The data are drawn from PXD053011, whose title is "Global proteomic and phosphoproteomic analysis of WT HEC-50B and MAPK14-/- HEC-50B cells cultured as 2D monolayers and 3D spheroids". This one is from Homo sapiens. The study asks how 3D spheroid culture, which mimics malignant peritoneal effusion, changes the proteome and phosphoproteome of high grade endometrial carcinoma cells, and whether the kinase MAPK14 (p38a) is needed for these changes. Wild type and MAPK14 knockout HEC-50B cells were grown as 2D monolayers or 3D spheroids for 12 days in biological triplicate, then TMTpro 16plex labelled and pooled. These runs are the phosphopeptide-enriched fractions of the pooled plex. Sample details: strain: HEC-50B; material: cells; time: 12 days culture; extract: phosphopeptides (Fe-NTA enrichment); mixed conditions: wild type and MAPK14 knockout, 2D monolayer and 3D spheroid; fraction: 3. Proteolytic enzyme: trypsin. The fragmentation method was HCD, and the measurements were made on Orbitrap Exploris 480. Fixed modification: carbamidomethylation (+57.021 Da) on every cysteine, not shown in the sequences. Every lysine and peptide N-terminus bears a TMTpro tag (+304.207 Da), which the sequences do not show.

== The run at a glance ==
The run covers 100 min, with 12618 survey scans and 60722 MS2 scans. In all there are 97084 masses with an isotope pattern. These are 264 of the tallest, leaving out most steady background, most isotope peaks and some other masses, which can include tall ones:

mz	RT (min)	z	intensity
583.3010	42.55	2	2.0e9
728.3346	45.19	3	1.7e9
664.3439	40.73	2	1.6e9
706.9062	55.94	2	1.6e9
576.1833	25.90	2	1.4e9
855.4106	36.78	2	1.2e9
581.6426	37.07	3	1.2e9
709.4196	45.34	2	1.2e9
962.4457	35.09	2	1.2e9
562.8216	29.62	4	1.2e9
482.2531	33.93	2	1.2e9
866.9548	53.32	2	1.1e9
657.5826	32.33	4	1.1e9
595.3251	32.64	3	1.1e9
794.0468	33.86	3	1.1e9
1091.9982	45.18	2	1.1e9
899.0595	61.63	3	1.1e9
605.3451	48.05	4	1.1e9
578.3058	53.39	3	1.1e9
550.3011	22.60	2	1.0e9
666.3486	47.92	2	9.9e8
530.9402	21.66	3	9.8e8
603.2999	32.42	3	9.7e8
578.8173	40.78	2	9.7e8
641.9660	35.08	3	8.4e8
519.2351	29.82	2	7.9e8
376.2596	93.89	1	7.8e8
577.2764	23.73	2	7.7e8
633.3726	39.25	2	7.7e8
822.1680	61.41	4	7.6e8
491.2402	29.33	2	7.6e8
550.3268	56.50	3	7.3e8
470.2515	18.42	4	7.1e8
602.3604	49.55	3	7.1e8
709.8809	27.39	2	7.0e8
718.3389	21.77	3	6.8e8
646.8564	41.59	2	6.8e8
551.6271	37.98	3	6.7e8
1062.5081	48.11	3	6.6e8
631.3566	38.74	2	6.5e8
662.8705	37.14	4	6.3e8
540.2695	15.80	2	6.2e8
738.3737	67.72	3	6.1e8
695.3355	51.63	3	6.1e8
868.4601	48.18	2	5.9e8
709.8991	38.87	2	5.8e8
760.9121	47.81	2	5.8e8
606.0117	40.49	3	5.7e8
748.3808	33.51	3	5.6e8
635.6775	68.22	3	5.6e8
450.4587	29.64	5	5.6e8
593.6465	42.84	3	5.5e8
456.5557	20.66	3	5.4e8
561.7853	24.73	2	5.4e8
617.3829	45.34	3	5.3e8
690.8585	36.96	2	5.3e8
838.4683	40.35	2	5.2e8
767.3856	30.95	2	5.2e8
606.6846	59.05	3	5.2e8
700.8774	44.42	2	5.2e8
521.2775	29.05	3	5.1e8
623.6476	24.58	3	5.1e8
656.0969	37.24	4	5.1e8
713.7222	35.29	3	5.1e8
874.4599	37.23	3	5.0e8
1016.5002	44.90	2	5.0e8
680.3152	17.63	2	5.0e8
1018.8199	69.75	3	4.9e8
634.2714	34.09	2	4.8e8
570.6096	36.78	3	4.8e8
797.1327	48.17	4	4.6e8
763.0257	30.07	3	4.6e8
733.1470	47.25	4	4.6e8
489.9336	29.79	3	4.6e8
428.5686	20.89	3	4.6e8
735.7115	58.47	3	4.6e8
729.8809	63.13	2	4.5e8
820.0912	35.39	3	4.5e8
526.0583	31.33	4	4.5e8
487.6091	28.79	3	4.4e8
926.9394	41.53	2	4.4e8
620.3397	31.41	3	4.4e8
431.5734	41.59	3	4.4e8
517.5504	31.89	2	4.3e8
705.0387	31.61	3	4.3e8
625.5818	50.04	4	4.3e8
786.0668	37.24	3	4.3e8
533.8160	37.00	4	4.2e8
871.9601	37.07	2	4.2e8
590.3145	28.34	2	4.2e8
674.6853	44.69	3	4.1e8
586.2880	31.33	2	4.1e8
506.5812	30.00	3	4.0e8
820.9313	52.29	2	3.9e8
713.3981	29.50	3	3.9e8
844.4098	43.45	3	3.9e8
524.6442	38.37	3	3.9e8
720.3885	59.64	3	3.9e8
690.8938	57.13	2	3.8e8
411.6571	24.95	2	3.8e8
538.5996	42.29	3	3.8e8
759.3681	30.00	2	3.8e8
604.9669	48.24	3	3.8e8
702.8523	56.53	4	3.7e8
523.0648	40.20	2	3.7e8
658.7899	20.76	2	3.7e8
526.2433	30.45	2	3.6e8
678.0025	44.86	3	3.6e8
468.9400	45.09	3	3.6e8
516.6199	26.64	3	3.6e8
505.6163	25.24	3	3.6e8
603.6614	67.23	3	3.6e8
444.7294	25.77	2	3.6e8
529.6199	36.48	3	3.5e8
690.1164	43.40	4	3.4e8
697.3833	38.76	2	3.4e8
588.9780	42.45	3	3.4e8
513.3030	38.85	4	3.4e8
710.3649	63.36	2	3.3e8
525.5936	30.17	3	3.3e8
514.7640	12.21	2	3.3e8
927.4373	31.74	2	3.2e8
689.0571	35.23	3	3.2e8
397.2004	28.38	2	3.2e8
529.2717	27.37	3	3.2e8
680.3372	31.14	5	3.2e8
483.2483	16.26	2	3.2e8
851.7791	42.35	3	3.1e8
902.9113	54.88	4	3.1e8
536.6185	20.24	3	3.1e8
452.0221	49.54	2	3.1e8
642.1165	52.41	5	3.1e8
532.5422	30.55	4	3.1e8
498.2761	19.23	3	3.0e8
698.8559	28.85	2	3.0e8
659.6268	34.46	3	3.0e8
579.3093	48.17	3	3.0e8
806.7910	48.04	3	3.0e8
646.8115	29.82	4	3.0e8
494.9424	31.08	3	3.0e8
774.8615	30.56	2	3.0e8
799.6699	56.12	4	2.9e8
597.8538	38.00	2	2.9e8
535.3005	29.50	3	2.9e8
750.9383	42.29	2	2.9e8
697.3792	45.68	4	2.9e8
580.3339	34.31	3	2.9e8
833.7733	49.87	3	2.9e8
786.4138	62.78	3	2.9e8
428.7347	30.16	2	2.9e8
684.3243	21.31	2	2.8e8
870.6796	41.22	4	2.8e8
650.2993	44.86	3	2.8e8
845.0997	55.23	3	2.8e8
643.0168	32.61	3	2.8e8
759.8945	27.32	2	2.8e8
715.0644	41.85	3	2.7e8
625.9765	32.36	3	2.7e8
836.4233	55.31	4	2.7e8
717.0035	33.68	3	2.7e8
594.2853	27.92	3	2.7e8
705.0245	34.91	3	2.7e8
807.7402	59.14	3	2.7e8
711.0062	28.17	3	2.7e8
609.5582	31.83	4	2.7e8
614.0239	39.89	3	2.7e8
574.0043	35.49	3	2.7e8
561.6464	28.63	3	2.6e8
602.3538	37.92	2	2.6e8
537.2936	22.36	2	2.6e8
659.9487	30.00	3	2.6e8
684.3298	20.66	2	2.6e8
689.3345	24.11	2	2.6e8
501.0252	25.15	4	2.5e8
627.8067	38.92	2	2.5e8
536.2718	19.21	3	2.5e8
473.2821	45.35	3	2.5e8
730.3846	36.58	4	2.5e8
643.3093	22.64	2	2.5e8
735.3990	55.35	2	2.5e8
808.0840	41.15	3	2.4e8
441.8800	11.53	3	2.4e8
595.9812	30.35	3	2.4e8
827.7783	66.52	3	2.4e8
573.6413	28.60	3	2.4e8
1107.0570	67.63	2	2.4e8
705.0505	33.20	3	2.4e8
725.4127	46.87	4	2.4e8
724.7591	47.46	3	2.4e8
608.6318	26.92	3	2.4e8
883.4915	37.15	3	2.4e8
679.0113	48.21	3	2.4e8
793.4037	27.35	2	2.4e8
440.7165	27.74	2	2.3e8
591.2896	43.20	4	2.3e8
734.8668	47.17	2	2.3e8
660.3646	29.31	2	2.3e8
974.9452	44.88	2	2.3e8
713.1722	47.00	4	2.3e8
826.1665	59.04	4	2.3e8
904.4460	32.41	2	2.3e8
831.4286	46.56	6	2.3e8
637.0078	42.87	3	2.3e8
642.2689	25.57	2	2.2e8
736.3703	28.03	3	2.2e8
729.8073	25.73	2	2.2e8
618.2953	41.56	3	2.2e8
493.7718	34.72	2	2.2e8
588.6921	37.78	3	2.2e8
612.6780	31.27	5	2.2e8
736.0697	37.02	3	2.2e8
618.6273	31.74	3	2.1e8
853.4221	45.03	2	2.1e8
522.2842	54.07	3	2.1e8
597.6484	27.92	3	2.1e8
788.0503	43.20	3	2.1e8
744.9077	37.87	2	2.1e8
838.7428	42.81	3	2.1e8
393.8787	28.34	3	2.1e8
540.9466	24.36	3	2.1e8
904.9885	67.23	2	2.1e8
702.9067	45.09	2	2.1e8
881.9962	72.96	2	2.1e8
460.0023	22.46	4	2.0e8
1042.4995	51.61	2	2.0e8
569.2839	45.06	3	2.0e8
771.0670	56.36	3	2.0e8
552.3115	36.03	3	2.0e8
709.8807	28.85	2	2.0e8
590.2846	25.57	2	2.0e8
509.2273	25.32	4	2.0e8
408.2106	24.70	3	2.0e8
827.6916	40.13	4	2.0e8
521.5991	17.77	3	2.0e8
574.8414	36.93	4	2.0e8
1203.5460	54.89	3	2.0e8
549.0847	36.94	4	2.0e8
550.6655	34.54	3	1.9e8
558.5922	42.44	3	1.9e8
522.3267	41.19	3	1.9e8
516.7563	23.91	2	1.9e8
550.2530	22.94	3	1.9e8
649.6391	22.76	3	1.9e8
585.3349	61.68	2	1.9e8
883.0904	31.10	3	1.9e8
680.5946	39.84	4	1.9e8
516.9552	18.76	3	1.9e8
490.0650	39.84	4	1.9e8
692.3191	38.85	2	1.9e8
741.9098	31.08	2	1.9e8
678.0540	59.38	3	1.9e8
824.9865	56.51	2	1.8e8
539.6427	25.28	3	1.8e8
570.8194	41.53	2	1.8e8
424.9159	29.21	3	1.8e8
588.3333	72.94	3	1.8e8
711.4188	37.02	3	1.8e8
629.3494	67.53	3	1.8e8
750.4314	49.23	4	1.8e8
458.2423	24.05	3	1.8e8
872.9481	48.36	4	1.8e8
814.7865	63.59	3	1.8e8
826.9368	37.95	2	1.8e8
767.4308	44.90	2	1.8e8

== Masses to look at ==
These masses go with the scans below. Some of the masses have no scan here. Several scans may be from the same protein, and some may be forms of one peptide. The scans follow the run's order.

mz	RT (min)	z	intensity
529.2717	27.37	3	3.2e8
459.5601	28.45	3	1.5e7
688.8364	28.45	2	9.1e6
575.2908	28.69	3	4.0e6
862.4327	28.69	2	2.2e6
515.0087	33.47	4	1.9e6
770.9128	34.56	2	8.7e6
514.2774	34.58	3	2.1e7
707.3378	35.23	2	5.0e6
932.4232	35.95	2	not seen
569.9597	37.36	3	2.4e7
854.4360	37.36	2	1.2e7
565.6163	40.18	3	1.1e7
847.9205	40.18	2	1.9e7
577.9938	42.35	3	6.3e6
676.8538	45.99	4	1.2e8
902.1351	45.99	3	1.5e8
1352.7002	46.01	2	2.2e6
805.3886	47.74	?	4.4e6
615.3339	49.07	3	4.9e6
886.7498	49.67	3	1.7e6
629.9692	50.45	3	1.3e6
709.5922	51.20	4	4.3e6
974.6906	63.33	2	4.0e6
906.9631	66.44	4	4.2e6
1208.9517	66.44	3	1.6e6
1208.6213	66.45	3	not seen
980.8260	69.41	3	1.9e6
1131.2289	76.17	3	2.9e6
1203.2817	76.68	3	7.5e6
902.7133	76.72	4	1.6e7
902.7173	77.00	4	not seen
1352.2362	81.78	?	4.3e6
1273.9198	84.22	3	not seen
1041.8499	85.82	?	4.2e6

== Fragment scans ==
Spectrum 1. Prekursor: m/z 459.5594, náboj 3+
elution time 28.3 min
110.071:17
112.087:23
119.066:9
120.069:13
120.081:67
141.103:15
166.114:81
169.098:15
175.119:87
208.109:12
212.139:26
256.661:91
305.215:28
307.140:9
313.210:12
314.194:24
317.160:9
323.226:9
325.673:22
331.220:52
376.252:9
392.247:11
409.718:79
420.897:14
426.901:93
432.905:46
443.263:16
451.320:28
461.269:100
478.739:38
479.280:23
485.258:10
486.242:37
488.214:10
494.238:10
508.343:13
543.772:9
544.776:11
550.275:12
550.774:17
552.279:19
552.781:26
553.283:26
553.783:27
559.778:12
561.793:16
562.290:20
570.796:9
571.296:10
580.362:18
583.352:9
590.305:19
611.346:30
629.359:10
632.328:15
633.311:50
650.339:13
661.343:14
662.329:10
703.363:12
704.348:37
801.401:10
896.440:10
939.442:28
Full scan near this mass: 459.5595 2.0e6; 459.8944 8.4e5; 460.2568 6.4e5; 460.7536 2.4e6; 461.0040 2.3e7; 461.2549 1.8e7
Likeliest peptide: SS(ph)PAFGDRR
Certainty: confident
Ions assigned: 112.087: immonium R-NH3 | 120.081: immonium F | 141.103: int. PA-CO | 166.114: y2++ | 169.098: int. PA | 175.119: y1 | 305.215: cleaved tag | 313.210: y2-H2O | 314.194: y2-NH3 | 317.160: y5-NH3++ | 325.673: y5++ | 331.220: y2 | 392.247: b1 | 409.718: y7++ | 426.901: parent-H3PO4+++ | 461.269: b2-H3PO4 | 485.258: y4-H2O | 486.242: y4-NH3 | 488.214: int. PAFGD | 629.359: b4-H3PO4 | 632.328: y5-H2O | 633.311: y5-NH3 | 650.339: y5 | 703.363: y6-H2O | 704.348: y6-NH3 | 801.401: y7-NH3

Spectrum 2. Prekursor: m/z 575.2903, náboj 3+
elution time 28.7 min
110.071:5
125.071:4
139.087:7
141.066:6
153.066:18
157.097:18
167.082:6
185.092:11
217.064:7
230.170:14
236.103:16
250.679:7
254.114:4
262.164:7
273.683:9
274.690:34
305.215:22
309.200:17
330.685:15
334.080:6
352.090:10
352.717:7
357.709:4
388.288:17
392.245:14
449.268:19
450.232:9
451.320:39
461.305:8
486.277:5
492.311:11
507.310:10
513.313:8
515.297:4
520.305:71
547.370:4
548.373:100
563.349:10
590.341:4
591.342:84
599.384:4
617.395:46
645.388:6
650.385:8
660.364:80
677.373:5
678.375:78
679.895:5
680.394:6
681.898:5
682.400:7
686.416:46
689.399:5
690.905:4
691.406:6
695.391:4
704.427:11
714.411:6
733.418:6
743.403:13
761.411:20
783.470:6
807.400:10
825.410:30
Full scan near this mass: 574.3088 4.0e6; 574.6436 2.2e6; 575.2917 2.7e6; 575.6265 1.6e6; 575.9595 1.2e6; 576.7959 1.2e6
Likeliest peptide: SGAASM(ox)PSS(ph)PK
Certainty: confident
Ions assigned: 157.097: int. PS-CO | 167.082: int. PS-H2O | 185.092: int. PS | 274.690: y2++ | 305.215: cleaved tag | 309.200: y3-H3PO4++ | 334.080: int. PSS(ph)-H2O | 352.090: int. PSS(ph) | 352.717: y4-H3PO4++ | 392.245: b1 | 449.268: b2 | 450.232: y5++ | 451.320: y1 | 492.311: a3 | 520.305: b3 | 548.373: y2 | 563.349: a4 | 591.342: b4 | 617.395: y3-H3PO4 | 660.364: b5-H2O | 678.375: b5 | 704.427: y4-H3PO4 | 761.411: b6-CH4SO | 807.400: b6-H2O | 825.410: b6

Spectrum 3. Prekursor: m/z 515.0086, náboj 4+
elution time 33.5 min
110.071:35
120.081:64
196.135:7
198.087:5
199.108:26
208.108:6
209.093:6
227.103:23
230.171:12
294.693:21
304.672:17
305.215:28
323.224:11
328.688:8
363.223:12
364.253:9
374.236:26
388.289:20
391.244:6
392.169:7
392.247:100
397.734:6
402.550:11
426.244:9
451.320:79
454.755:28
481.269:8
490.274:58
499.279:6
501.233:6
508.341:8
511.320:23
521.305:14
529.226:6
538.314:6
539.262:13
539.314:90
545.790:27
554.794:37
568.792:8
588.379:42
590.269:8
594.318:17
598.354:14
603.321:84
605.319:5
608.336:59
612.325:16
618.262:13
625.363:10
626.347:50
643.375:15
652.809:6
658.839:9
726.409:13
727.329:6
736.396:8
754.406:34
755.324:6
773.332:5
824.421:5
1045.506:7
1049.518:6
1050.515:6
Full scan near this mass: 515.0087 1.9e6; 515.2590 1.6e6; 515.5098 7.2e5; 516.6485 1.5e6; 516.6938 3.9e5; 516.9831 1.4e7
Likeliest peptide: SFSQPEAGGS(ph)HHK
Certainty: confident
Ions assigned: 110.071: immonium H | 120.081: immonium F | 199.108: int. PE-CO | 209.093: int. PE-H2O | 227.103: int. PE | 294.693: y2++ | 305.215: cleaved tag | 363.223: y3++ | 364.253: a1 | 392.247: b1 | 397.734: y4-H3PO4++ | 426.244: y5-H3PO4++ | 451.320: y1 | 454.755: y6-H3PO4++ | 490.274: y7-H3PO4++ | 511.320: a2 | 521.305: b2-H2O | 539.262: y7++ | 539.314: b2 | 554.794: y8-H3PO4++ | 588.379: y2 | 598.354: a3 | 603.321: y9-H3PO4++ | 608.336: b3-H2O | 626.347: b3 | 726.409: a4 | 736.396: b4-H2O | 754.406: b4

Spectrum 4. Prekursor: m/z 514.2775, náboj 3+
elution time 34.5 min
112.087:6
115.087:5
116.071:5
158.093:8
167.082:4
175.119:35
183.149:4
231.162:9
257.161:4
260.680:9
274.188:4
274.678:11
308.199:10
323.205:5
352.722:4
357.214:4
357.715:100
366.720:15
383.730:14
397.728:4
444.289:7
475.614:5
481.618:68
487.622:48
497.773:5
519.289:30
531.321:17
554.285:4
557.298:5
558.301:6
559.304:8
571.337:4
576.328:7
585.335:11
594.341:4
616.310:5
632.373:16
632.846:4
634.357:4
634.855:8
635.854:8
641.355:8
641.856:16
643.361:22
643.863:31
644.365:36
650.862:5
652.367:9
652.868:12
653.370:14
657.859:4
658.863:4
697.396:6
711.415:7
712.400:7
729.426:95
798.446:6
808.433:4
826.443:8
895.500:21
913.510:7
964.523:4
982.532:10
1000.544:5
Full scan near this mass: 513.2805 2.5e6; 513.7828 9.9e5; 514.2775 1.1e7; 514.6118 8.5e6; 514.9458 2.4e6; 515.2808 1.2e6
Likeliest peptide: RSPS(ph)PLGTSVR
Certainty: confident
Ions assigned: 112.087: immonium R-NH3 | 158.093: y1-NH3 | 175.119: y1 | 231.162: b1++ | 257.161: y2-NH3 | 274.188: y2 | 274.678: b2++ | 323.205: b3++ | 357.715: b4-H3PO4++ | 481.618: parent-H3PO4+++ | 519.289: y5 | 531.321: b2-NH3 | 585.335: b9-H3PO4++ | 632.373: y6 | 711.415: y7-H2O | 712.400: y7-NH3 | 729.426: y7 | 798.446: y8-H3PO4 | 895.500: y9-H3PO4 | 982.532: y10-H3PO4

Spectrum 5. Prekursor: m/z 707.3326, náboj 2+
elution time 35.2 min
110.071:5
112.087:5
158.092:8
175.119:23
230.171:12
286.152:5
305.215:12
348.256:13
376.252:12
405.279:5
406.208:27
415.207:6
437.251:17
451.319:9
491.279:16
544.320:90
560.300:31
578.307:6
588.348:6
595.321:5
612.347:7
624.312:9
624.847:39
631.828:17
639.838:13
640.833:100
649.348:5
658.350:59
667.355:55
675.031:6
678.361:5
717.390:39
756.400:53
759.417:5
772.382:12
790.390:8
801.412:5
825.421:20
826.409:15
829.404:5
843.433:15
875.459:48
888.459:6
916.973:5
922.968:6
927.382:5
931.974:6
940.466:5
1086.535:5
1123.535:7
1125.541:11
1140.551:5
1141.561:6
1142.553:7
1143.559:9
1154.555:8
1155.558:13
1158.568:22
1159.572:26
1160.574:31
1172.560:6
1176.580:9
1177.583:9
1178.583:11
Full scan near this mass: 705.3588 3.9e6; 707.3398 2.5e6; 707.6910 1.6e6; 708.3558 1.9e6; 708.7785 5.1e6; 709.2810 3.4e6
Likeliest peptide: ADS(ph)PDGLAAGR
Certainty: fairly confident
Ions assigned: 112.087: immonium R-NH3 | 158.092: y1-NH3 | 175.119: y1 | 286.152: y3-NH3 | 305.215: cleaved tag | 348.256: a1 | 376.252: b1 | 491.279: b2 | 544.320: y6 | 560.300: b3-H3PO4 | 658.350: parent-H3PO4++ | 756.400: y8 | 772.382: b5-H3PO4 | 825.421: y9-H3PO4 | 829.404: b6-H3PO4 | 927.382: b6

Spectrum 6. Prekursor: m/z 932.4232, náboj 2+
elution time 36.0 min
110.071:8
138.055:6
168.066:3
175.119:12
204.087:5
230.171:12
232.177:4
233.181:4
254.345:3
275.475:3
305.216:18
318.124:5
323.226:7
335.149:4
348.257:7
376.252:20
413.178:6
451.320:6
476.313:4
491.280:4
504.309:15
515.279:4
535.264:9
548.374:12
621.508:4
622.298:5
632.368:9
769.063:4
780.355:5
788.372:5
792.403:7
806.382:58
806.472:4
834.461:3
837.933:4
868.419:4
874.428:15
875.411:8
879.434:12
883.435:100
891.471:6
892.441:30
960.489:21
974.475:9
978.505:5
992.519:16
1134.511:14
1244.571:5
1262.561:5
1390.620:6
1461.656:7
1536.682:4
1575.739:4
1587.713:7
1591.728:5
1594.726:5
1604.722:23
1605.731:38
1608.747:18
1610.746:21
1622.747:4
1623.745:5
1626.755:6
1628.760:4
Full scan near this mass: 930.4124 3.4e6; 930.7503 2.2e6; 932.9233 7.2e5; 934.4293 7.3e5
Likeliest peptide: AQQCVS(ph)PSSSLCR
Certainty: fairly confident
Ions assigned: 175.119: y1 | 305.216: cleaved tag | 318.124: y2-NH3 | 335.149: y2 | 348.257: a1 | 376.252: b1 | 476.313: a2 | 504.309: b2 | 535.264: y4 | 622.298: y5 | 632.368: b3 | 788.372: y7-H2O | 792.403: b4 | 806.382: y7 | 875.411: y8-H3PO4 | 883.435: parent-H3PO4++ | 891.471: b5 | 960.489: b6-H3PO4 | 974.475: y9-H3PO4 | 1134.511: y10-H3PO4 | 1262.561: y11-H3PO4 | 1390.620: y12-H3PO4

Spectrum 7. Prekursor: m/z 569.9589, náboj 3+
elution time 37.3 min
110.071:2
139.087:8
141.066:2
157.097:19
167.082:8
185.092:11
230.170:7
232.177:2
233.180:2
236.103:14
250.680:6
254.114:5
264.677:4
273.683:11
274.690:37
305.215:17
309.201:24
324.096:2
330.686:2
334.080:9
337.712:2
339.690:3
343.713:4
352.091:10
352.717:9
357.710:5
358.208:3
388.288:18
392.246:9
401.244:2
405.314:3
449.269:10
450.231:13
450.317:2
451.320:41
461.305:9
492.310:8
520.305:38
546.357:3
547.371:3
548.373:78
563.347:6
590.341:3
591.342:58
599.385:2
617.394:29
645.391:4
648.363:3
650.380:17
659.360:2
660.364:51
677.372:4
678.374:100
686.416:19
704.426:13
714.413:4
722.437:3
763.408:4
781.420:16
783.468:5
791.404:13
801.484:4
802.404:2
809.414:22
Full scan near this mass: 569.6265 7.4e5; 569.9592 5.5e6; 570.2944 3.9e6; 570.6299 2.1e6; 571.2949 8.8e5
Against scan 2, this peptide measures about 15.99 Da lighter. The peaks in common include scan 2's b2, b3, b4, b5, y1, y2, y2++ and y5++. Moved by the same mass: scan 2's b6 to 809.414.
Likeliest peptide: SGAASMPSS(ph)PK
Certainty: confident
Ions assigned: 157.097: int. PS-CO | 167.082: int. PS-H2O | 185.092: int. PS | 274.690: y2++ | 305.215: cleaved tag | 309.201: y3-H3PO4++ | 334.080: int. PSS(ph)-H2O | 352.091: int. PSS(ph) | 352.717: y4-H3PO4++ | 392.246: b1 | 401.244: y5-H3PO4++ | 449.269: b2 | 450.231: y5++ | 451.320: y1 | 492.310: a3 | 520.305: b3 | 548.373: y2 | 563.347: a4 | 591.342: b4 | 617.394: y3-H3PO4 | 650.380: a5 | 660.364: b5-H2O | 678.374: b5 | 704.426: y4-H3PO4 | 781.420: a6 | 791.404: b6-H2O | 801.484: y5-H3PO4 | 802.404: y4 | 809.414: b6

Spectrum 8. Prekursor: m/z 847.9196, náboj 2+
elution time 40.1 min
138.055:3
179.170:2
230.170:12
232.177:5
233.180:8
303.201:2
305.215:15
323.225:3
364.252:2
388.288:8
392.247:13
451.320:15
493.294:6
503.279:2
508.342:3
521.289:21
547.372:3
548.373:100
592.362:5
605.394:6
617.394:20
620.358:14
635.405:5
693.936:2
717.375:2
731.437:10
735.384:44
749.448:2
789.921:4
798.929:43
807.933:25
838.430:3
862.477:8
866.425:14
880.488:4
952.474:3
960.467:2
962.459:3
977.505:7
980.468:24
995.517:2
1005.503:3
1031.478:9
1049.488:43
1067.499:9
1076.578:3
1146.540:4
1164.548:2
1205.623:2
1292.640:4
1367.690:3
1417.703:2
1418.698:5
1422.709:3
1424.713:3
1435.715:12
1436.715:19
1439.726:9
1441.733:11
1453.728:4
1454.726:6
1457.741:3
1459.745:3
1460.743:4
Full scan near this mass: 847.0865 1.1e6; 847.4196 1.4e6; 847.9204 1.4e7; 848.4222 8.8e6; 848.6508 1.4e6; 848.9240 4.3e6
Likeliest peptide: SEVDMNS(ph)PK
Certainty: confident
Ions assigned: 305.215: cleaved tag | 364.252: a1 | 392.247: b1 | 451.320: y1 | 493.294: a2 | 503.279: b2-H2O | 521.289: b2 | 548.373: y2 | 592.362: a3 | 617.394: y3-H3PO4 | 620.358: b3 | 717.375: b4-H2O | 731.437: y4-H3PO4 | 735.384: b4 | 798.929: parent-H3PO4++ | 838.430: a5 | 862.477: y5-H3PO4 | 866.425: b5 | 952.474: a6 | 962.459: b6-H2O | 977.505: y6-H3PO4 | 980.468: b6 | 1049.488: b7-H3PO4 | 1076.578: y7-H3PO4 | 1146.540: b8-H3PO4 | 1205.623: y8-H3PO4

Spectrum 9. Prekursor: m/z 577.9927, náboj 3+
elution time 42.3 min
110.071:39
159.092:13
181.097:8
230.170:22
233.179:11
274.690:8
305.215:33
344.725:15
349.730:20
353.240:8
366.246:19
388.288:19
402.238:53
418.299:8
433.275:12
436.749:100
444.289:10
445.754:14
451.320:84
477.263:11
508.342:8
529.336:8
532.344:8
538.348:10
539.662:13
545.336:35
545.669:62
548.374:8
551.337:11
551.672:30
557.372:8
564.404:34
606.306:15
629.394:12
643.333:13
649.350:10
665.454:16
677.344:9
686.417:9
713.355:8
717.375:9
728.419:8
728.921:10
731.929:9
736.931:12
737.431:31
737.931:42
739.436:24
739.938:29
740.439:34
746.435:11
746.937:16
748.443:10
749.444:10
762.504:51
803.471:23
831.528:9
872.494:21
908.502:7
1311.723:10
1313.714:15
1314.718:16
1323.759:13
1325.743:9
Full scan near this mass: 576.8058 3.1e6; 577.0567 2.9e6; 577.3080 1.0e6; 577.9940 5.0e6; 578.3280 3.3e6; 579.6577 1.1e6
Likeliest peptide: no reliable match

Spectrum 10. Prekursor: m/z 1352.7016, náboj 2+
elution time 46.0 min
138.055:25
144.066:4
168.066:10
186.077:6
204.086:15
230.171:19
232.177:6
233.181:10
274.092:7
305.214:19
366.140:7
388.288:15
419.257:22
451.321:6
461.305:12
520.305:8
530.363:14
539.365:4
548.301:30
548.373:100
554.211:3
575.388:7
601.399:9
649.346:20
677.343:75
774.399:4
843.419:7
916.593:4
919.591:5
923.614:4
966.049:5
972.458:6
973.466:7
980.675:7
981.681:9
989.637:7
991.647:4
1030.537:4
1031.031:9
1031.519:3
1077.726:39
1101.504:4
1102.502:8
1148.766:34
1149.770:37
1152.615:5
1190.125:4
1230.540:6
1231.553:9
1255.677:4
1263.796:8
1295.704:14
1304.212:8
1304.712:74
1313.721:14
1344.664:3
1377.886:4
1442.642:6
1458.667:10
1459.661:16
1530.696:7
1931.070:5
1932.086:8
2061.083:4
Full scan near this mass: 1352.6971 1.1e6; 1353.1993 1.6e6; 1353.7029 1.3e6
Likeliest peptide: NEEPS(ph)EEEIDAPKPK
Certainty: confident
Ions assigned: 305.214: cleaved tag | 419.257: b1 | 451.321: y1 | 520.305: a2 | 530.363: y2-H2O | 548.301: b2 | 548.373: y2 | 601.399: int. APK | 649.346: a3 | 677.343: b3 | 774.399: b4 | 843.419: b5-H3PO4 | 972.458: b6-H3PO4 | 973.466: b6-H3PO4 isotope | 980.675: y3 | 1077.726: y4 | 1101.504: b7-H3PO4 | 1148.766: y5 | 1149.770: y5 isotope | 1230.540: b8-H3PO4 | 1263.796: y6 | 1458.667: b10-H3PO4 | 1459.661: b10-H3PO4 isotope

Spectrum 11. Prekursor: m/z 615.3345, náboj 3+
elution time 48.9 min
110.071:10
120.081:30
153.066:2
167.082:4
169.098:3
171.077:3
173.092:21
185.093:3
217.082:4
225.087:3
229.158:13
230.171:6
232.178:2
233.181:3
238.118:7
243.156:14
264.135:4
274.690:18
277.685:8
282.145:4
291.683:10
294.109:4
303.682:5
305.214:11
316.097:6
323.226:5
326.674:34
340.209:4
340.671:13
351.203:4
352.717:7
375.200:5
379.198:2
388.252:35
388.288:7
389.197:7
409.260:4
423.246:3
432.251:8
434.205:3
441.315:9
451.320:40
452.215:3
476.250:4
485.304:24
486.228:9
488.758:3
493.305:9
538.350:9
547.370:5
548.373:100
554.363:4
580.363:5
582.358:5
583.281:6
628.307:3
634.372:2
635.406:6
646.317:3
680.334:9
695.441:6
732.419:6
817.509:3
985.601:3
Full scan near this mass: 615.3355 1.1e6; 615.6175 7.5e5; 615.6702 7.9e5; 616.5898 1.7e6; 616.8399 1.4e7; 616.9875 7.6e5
Likeliest peptide: T(ph)PPPPSSTFPK
Certainty: confident
Ions assigned: 120.081: immonium F | 167.082: int. PS-H2O | 185.093: int. PS | 264.135: int. PPS-H2O | 274.690: y2++ | 282.145: int. PPS | 305.214: cleaved tag | 379.198: int. PPPS | 451.320: y1 | 476.250: int. PPPPS | 485.304: b2-H3PO4 | 486.228: b1 | 548.373: y2 | 582.358: b3-H3PO4 | 583.281: b2 | 680.334: b3 | 695.441: y3

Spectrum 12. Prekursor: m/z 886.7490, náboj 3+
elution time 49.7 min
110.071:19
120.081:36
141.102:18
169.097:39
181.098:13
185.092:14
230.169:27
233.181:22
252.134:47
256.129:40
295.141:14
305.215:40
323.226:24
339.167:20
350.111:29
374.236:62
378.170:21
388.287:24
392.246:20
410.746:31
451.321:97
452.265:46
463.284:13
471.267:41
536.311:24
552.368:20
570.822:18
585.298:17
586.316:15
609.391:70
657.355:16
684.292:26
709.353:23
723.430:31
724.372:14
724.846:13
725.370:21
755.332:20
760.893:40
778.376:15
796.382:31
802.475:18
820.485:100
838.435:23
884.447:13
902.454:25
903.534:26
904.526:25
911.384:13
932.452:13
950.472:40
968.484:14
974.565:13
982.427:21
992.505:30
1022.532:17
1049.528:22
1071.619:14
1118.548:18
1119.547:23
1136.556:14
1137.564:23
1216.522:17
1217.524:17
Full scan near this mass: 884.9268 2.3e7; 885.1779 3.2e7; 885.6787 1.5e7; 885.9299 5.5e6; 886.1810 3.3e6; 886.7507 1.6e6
Likeliest peptide: S(ph)PDASSAFSPASPAT(ph)PNGTK
Certainty: confident
Ions assigned: 120.081: immonium F | 141.102: int. PA-CO | 169.097: int. PA | 185.092: int. SP | 256.129: int. SPA | 305.215: cleaved tag | 350.111: int. PAT(ph) | 410.746: y5++ | 451.321: y1 | 452.265: y6-H3PO4++ | 536.311: y8-H3PO4++ | 552.368: y2 | 585.298: y8++ | 586.316: b3-H3PO4 | 609.391: y3 | 657.355: b4-H3PO4 | 684.292: b3 | 723.430: y4 | 755.332: b4 | 802.475: y5-H2O | 820.485: y5 | 902.454: b7-H3PO4 | 911.384: b6-H2O | 974.565: y7-H3PO4 | 982.427: b7-H2O | 1049.528: b8-H3PO4 | 1071.619: y8-H3PO4 | 1136.556: b9-H3PO4 | 1216.522: b9-H2O | 1217.524: b9-H2O isotope

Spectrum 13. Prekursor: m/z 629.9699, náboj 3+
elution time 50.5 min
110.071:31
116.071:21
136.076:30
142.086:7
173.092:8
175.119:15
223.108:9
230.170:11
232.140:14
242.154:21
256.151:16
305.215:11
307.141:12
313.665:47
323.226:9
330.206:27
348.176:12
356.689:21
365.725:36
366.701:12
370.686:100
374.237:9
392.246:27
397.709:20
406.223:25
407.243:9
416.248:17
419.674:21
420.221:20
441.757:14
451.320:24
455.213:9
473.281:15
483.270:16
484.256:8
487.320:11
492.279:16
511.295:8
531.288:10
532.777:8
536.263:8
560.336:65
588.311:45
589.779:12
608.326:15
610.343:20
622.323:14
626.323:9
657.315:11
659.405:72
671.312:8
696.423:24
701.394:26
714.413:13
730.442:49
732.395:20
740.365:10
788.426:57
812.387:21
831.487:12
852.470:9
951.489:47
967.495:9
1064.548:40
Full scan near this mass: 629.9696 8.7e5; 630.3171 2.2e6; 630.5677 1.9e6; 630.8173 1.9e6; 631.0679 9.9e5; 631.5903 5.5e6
Likeliest peptide: S(ph)HDNVYSLGGLEGR
Certainty: confident
Ions assigned: 110.071: immonium H | 136.076: immonium Y | 175.119: y1 | 232.140: y2 | 256.151: b2-H3PO4++ | 305.215: cleaved tag | 313.665: b3-H3PO4++ | 370.686: b4-H3PO4++ | 419.674: b4++ | 420.221: b5-H3PO4++ | 511.295: b2-H3PO4 | 531.288: y5 | 588.311: y6 | 626.323: b3-H3PO4 | 701.394: y7 | 740.365: b4-H3PO4 | 788.426: y8 | 951.489: y9

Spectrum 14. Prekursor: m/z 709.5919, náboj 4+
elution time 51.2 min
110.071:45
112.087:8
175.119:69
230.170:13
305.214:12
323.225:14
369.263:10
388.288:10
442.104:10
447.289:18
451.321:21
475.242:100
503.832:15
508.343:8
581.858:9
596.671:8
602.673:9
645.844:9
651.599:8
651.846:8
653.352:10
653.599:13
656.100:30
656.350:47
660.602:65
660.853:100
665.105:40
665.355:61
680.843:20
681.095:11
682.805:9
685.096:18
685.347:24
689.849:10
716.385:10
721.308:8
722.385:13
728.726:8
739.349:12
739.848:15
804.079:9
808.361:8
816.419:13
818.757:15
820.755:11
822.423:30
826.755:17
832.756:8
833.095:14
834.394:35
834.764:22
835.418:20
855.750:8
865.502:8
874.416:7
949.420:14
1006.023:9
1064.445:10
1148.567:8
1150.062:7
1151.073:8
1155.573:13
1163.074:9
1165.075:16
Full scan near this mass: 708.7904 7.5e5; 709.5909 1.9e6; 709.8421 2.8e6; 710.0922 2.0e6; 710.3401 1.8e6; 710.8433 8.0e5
Likeliest peptide: KSS(ph)ISS(ph)ISGRDDLMDYHR
Certainty: doubtful
Alternatives: KS(ph)SISS(ph)ISGRDDLMDYHR (doubtful); KSS(ph)IS(ph)SISGRDDLMDYHR (doubtful); KS(ph)SIS(ph)SISGRDDLMDYHR (doubtful)
Ions assigned for the leading candidate: 110.071: immonium H | 112.087: immonium R-NH3 | 175.119: y1 | 305.214: cleaved tag | 369.263: b1++ | 447.289: b3-H3PO4++ | 475.242: y3 | 503.832: b4-H3PO4++ | 682.805: y11++ | 685.096: parent-H3PO4++++ | 685.347: parent-H3PO4++++ isotope | 721.308: y5 | 739.349: y12++ | 739.848: y12++ isotope | 834.394: y6 | 949.420: y7 | 1064.445: y8

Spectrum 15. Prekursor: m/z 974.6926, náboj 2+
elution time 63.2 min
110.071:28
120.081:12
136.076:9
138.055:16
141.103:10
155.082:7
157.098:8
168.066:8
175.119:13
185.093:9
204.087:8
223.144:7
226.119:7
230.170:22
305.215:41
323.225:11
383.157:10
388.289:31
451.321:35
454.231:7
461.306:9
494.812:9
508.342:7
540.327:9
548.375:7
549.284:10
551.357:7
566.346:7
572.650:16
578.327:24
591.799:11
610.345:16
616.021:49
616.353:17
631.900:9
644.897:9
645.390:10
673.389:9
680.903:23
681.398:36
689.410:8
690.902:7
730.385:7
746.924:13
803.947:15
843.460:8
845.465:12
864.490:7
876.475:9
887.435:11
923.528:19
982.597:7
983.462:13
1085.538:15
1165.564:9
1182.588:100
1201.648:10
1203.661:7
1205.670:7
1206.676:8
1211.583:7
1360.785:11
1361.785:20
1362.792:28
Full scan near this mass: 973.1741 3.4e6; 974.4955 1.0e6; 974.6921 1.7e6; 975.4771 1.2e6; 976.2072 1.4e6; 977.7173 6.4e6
Likeliest peptide: unknown

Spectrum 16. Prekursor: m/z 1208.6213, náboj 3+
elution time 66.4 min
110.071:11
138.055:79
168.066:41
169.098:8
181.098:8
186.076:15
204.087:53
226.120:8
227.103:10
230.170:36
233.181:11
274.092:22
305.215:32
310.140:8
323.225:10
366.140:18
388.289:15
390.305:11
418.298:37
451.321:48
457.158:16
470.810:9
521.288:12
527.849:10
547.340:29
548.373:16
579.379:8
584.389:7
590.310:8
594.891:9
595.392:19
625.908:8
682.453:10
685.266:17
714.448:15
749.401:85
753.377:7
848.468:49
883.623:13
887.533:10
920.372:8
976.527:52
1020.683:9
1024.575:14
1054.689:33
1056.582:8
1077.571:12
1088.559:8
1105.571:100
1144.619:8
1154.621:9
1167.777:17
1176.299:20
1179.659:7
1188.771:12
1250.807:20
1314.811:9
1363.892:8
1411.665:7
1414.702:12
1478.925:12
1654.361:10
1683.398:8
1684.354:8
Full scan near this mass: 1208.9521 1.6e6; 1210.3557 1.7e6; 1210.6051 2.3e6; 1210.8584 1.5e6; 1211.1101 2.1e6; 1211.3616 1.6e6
Likeliest peptide: IESDVQEPT(ph)EPEDDLDIM(ox)LGNKK
Certainty: fairly confident
Ions assigned: 227.103: int. EP | 305.215: cleaved tag | 390.305: a1 | 418.298: b1 | 451.321: y1 | 457.158: int. PEDD | 527.849: y4++ | 547.340: b2 | 584.389: y5++ | 682.453: y7-CH4SO++ | 685.266: int. PEDDLD | 714.448: y7++ | 749.401: b4 | 848.468: b5 | 883.623: y2 | 976.527: b6 | 1024.575: y13-CH4SO++ | 1054.689: y4 | 1056.582: y13++ | 1077.571: a7 | 1105.571: b7 | 1167.777: y5 | 1250.807: y6-CH4SO | 1314.811: y6 | 1363.892: y7-CH4SO | 1414.702: b10-H3PO4 | 1478.925: y8-CH4SO

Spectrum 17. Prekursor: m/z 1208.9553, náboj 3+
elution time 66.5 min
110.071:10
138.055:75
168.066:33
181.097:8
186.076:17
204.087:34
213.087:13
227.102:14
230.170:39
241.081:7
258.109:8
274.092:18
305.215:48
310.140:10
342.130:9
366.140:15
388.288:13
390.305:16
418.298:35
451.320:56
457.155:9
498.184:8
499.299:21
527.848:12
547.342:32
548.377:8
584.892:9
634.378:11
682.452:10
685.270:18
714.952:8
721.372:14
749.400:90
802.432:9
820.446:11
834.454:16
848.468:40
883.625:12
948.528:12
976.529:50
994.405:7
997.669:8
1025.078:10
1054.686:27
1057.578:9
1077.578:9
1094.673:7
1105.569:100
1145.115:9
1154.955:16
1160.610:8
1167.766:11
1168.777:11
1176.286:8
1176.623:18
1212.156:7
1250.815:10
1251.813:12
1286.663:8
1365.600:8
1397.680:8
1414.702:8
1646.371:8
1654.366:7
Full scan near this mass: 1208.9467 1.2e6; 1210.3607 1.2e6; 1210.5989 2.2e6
Likeliest peptide: IESDVQEPT(ph)EPEDDLDIM(ox)LGNKK via the M+1 peak
Certainty: fairly confident
Ions assigned: 227.102: int. EP | 258.109: int. QE | 305.215: cleaved tag | 342.130: int. PED | 390.305: a1 | 418.298: b1 | 451.320: y1 | 457.155: int. PEDD | 527.848: y4++ | 547.342: b2 | 634.378: b3 | 685.270: int. PEDDLD | 749.400: b4 | 848.468: b5 | 883.625: y2 | 948.528: a6 | 976.529: b6 | 997.669: y3 | 1054.686: y4 | 1077.578: a7 | 1105.569: b7 | 1167.766: y5 | 1168.777: y5 isotope | 1250.815: y6-CH4SO | 1251.813: y6-CH4SO isotope | 1414.702: b10-H3PO4

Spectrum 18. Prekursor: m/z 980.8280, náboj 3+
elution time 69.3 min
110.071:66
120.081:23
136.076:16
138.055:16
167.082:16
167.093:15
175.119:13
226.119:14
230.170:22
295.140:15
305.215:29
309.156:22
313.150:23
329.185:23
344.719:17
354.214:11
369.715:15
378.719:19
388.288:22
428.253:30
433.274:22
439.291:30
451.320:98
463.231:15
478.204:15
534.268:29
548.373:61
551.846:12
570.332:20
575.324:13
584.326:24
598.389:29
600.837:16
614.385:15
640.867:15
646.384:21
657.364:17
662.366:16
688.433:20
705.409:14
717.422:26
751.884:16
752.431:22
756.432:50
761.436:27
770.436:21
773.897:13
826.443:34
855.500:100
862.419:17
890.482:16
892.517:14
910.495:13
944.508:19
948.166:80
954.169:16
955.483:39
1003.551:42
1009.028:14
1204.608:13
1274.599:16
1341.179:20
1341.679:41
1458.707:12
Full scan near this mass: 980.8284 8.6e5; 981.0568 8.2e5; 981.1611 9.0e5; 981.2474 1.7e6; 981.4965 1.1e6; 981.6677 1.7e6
Likeliest peptide: QHSVVPSQIFELEDGTSS(ph)YK via the M+1 peak
Certainty: tentative
Alternatives: QHSVVPSQIFELEDGTS(ph)SYK via the M+1 peak (tentative)
Ions assigned for the leading candidate: 110.071: immonium H | 120.081: immonium F | 136.076: immonium Y | 295.140: int. PSQ-H2O | 305.215: cleaved tag | 313.150: int. PSQ | 329.185: b3++ | 369.715: b4-H2O++ | 378.719: b4++ | 428.253: b5++ | 433.274: b1 | 451.320: y1 | 570.332: b2 | 575.324: b8-H2O++ | 584.326: b8++ | 614.385: y2 | 640.867: b9++ | 657.364: b3 | 756.432: b4 | 770.436: y4-H3PO4 | 855.500: b5

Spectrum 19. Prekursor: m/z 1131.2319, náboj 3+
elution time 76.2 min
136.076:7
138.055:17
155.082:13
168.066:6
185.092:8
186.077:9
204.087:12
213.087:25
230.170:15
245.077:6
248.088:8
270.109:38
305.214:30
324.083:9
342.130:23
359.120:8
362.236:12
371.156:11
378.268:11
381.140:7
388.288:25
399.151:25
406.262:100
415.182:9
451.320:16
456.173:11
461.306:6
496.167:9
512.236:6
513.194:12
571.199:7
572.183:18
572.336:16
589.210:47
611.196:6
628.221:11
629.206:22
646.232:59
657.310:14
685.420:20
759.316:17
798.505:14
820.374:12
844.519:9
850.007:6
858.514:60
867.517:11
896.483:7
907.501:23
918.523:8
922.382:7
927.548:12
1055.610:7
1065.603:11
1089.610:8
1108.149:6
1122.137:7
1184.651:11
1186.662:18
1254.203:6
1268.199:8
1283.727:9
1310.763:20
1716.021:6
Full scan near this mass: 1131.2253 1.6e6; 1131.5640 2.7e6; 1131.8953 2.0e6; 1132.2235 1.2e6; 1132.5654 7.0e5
Likeliest peptide: TPS(ph)LLEQEVKPSTELEYLGPDEND
Certainty: confident
Ions assigned: 136.076: immonium Y | 155.082: int. GP | 185.092: int. PS | 213.087: int. PD | 245.077: int. DE | 248.088: y2 | 270.109: int. GPD | 305.214: cleaved tag | 342.130: int. PDE | 359.120: y3-H2O | 378.268: a1 | 399.151: int. GPDE | 406.262: b1 | 415.182: int. PSTE | 456.173: int. PDEN | 571.199: y5-H2O | 572.183: y5-NH3 | 572.336: b3-H3PO4 | 589.210: y5 | 628.221: y6-H2O | 629.206: y6-NH3 | 646.232: y6 | 657.310: int. PSTELE | 685.420: b4-H3PO4 | 759.316: y7 | 798.505: b5-H3PO4 | 858.514: b10-H3PO4++ | 896.483: b5 | 907.501: b10++ | 922.382: y8 | 927.548: b6-H3PO4 | 1055.610: b7-H3PO4 | 1065.603: b14-H3PO4++ | 1122.137: b15-H3PO4++ | 1184.651: b8-H3PO4 | 1186.662: b16-H3PO4++ | 1268.199: b17-H3PO4++ | 1283.727: b9-H3PO4 | 1716.021: b10-H3PO4

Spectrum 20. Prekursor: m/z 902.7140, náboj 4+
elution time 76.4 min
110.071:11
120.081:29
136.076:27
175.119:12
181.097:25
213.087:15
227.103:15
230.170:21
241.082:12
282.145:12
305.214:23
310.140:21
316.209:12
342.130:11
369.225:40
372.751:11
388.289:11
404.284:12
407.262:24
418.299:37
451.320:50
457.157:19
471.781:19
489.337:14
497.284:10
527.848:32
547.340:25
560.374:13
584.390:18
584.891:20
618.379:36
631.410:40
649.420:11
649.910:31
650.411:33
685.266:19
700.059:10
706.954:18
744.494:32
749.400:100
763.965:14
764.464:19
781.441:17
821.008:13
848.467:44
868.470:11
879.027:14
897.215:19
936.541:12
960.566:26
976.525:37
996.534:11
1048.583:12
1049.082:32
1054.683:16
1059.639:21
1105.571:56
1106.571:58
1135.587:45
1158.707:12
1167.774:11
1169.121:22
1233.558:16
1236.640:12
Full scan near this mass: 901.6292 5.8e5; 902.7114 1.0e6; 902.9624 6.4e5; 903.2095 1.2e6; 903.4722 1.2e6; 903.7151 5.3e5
Compared with scan 16, the neutral mass is about 16.02 Da lighter. The peaks in common include that scan's b5, b6, b7, y1, y4, y4++, y5 and y5++. Moved by the same mass, divided by the ion's charge: that scan's y13++ to 1048.583.
Likeliest peptide: IESDVQEPT(ph)EPEDDLDIMLGNKK
Certainty: confident
Ions assigned: 305.214: cleaved tag | 342.130: int. PED | 418.299: b1 | 451.320: y1 | 457.157: int. PEDD | 527.848: y4++ | 547.340: b2 | 584.390: y5++ | 584.891: y5++ isotope | 649.910: y6++ | 650.411: y6++ isotope | 685.266: int. PEDDLD | 749.400: b4 | 763.965: y8++ | 764.464: y8++ isotope | 848.467: b5 | 976.525: b6 | 1048.583: y13++ | 1054.683: y4 | 1105.571: b7 | 1106.571: b7 isotope | 1167.774: y5

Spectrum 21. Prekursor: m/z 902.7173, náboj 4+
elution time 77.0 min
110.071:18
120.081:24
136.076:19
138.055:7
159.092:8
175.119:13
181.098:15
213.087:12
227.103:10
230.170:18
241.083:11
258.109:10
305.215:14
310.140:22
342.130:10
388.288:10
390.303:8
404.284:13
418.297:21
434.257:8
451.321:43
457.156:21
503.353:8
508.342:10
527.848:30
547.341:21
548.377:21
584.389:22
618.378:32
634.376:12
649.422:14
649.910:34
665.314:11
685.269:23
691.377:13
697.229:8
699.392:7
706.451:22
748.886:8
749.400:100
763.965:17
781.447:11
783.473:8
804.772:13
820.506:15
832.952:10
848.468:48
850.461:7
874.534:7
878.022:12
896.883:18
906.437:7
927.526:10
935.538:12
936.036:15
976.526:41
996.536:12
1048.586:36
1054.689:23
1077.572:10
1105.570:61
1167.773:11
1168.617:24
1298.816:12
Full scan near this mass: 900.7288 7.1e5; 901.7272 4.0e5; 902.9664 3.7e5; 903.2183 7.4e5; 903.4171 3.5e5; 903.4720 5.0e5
Same precursor as scan 20. The peaks in common include that scan's y1, y4, y4++, y5, y5++, y6++, y8++ and y13++.
Likeliest peptide: IESDVQEPT(ph)EPEDDLDIMLGNKK
Certainty: confident
Ions assigned: 227.103: int. EP | 258.109: int. QE | 305.215: cleaved tag | 342.130: int. PED | 390.303: a1 | 418.297: b1 | 451.321: y1 | 457.156: int. PEDD | 527.848: y4++ | 547.341: b2 | 584.389: y5++ | 634.376: b3 | 649.910: y6++ | 685.269: int. PEDDLD | 699.392: y13+++ | 706.451: y7++ | 749.400: b4 | 763.965: y8++ | 820.506: y9++ | 848.468: b5 | 878.022: y10++ | 935.538: y11++ | 936.036: y11++ isotope | 976.526: b6 | 1048.586: y13++ | 1054.689: y4 | 1077.572: a7 | 1105.570: b7 | 1167.773: y5 | 1298.816: y6

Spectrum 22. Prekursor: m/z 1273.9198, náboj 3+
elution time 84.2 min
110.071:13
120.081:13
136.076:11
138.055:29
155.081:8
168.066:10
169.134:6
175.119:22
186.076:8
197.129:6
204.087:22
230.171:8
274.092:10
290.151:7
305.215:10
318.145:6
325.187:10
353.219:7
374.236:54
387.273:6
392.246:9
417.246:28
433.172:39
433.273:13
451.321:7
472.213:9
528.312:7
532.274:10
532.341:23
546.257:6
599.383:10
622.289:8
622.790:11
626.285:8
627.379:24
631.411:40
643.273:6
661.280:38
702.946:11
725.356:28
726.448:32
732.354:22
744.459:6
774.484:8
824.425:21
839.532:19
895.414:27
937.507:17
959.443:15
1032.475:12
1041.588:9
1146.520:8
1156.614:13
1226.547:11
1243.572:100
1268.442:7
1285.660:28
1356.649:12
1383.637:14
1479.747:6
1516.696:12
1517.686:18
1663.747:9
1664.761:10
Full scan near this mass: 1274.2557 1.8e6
Likeliest peptide: S(ph)PGVVISDDEPGYDLDLFCIPNHYAEDLER
Certainty: confident
Ions assigned: 110.071: immonium H | 120.081: immonium F | 136.076: immonium Y | 155.081: int. PG | 175.119: y1 | 305.215: cleaved tag | 318.145: int. PGY | 325.187: int. IPN | 353.219: int. PGVV | 417.246: y3 | 433.172: int. PGYD | 472.213: b1 | 528.312: b3-H3PO4 | 532.274: y4 | 546.257: int. PGYDL | 622.289: y10++ | 622.790: y10++ isotope | 626.285: b3 | 627.379: b4-H3PO4 | 661.280: int. PGYDLD | 725.356: b4 | 726.448: b5-H3PO4 | 732.354: y6 | 824.425: b5 | 839.532: b6-H3PO4 | 895.414: y7 | 937.507: b6 | 1032.475: y8 | 1041.588: b8-H3PO4 | 1146.520: y9 | 1156.614: b9-H3PO4 | 1226.547: y10-NH3 | 1243.572: y10 | 1285.660: b10-H3PO4 | 1356.649: y11 | 1383.637: b10 | 1516.696: y12 | 1517.686: y12 isotope | 1663.747: y13 | 1664.761: y13 isotope

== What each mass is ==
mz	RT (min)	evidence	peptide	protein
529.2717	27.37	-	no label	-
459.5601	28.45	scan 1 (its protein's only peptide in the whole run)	SS(ph)PAFGDRR	ALAD (rests on one peptide)
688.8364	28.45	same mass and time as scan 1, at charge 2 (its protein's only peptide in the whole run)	SS(ph)PAFGDRR	ALAD (rests on one peptide)
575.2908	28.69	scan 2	SGAASM(ox)PSS(ph)PK	PHLDB2
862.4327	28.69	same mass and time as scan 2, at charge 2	SGAASM(ox)PSS(ph)PK	PHLDB2
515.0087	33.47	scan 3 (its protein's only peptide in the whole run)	SFSQPEAGGS(ph)HHK	HNRNPLL (rests on one peptide)
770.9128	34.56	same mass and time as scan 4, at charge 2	RSPS(ph)PLGTSVR	PHLDB2
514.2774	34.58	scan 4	RSPS(ph)PLGTSVR	PHLDB2
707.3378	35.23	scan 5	ADS(ph)PDGLAAGR	KANK3
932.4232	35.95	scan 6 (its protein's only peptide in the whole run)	AQQCVS(ph)PSSSLCR	ZNF507 (rests on one peptide)
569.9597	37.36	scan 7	SGAASMPSS(ph)PK	PHLDB2
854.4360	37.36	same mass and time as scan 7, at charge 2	SGAASMPSS(ph)PK	PHLDB2
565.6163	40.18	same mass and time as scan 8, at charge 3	SEVDMNS(ph)PK	DDX21
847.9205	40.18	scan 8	SEVDMNS(ph)PK	DDX21
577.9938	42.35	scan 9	no label	-
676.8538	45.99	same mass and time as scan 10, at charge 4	NEEPS(ph)EEEIDAPKPK	DDX21
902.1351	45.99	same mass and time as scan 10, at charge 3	NEEPS(ph)EEEIDAPKPK	DDX21
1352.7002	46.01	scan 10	NEEPS(ph)EEEIDAPKPK	DDX21
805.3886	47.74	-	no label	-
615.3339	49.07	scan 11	T(ph)PPPPSSTFPK	PHLDB2
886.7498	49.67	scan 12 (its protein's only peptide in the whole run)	S(ph)PDASSAFSPASPAT(ph)PNGTK	GLE1 (rests on one peptide)
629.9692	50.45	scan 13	S(ph)HDNVYSLGGLEGR	PHLDB2
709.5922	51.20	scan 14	KSS(ph)ISS(ph)ISGRDDLMDYHR (site uncertain)	PHLDB2
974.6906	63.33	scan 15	no label	-
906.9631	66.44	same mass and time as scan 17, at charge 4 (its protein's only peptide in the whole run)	IESDVQEPT(ph)EPEDDLDIM(ox)LGNKK via the M+1 peak	EIF2S2 (rests on one peptide)
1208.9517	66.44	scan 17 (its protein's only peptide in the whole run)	IESDVQEPT(ph)EPEDDLDIM(ox)LGNKK via the M+1 peak	EIF2S2 (rests on one peptide)
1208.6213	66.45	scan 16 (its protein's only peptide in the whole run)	IESDVQEPT(ph)EPEDDLDIM(ox)LGNKK	EIF2S2 (rests on one peptide)
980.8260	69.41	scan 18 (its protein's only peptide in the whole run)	QHSVVPSQIFELEDGTSS(ph)YK via the M+1 peak (site uncertain)	HNRNPLL (rests on one peptide)
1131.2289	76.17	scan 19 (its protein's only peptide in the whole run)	TPS(ph)LLEQEVKPSTELEYLGPDEND	SLC2A4 (rests on one peptide)
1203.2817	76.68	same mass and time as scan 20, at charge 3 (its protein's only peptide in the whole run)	IESDVQEPT(ph)EPEDDLDIMLGNKK	EIF2S2 (rests on one peptide)
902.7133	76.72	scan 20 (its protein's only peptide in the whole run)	IESDVQEPT(ph)EPEDDLDIMLGNKK	EIF2S2 (rests on one peptide)
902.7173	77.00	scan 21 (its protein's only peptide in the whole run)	IESDVQEPT(ph)EPEDDLDIMLGNKK	EIF2S2 (rests on one peptide)
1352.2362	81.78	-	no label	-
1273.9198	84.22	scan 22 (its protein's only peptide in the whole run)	S(ph)PGVVISDDEPGYDLDLFCIPNHYAEDLER	HPRT1 (rests on one peptide)
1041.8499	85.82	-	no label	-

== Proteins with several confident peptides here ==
- Scans 2, 4, 7, 11, 13 and 14: 5 peptides of Pleckstrin homology-like domain family B member 2 (PHLDB2, Q86SQ0). These scans cover residues 70-80, 157-170, 196-206, 413-430 and 550-560 of its 1253 residues.
- Scans 3 and 18: 2 peptides of Heterogeneous nuclear ribonucleoprotein L-like (HNRNPLL, Q8WVV9). These scans cover residues 59-71 and 409-428 of its 542 residues.
- Scans 8 and 10: 2 peptides of Nucleolar RNA helicase 2 (DDX21, Q9NR30). These scans cover residues 65-73 and 117-131 of its 783 residues.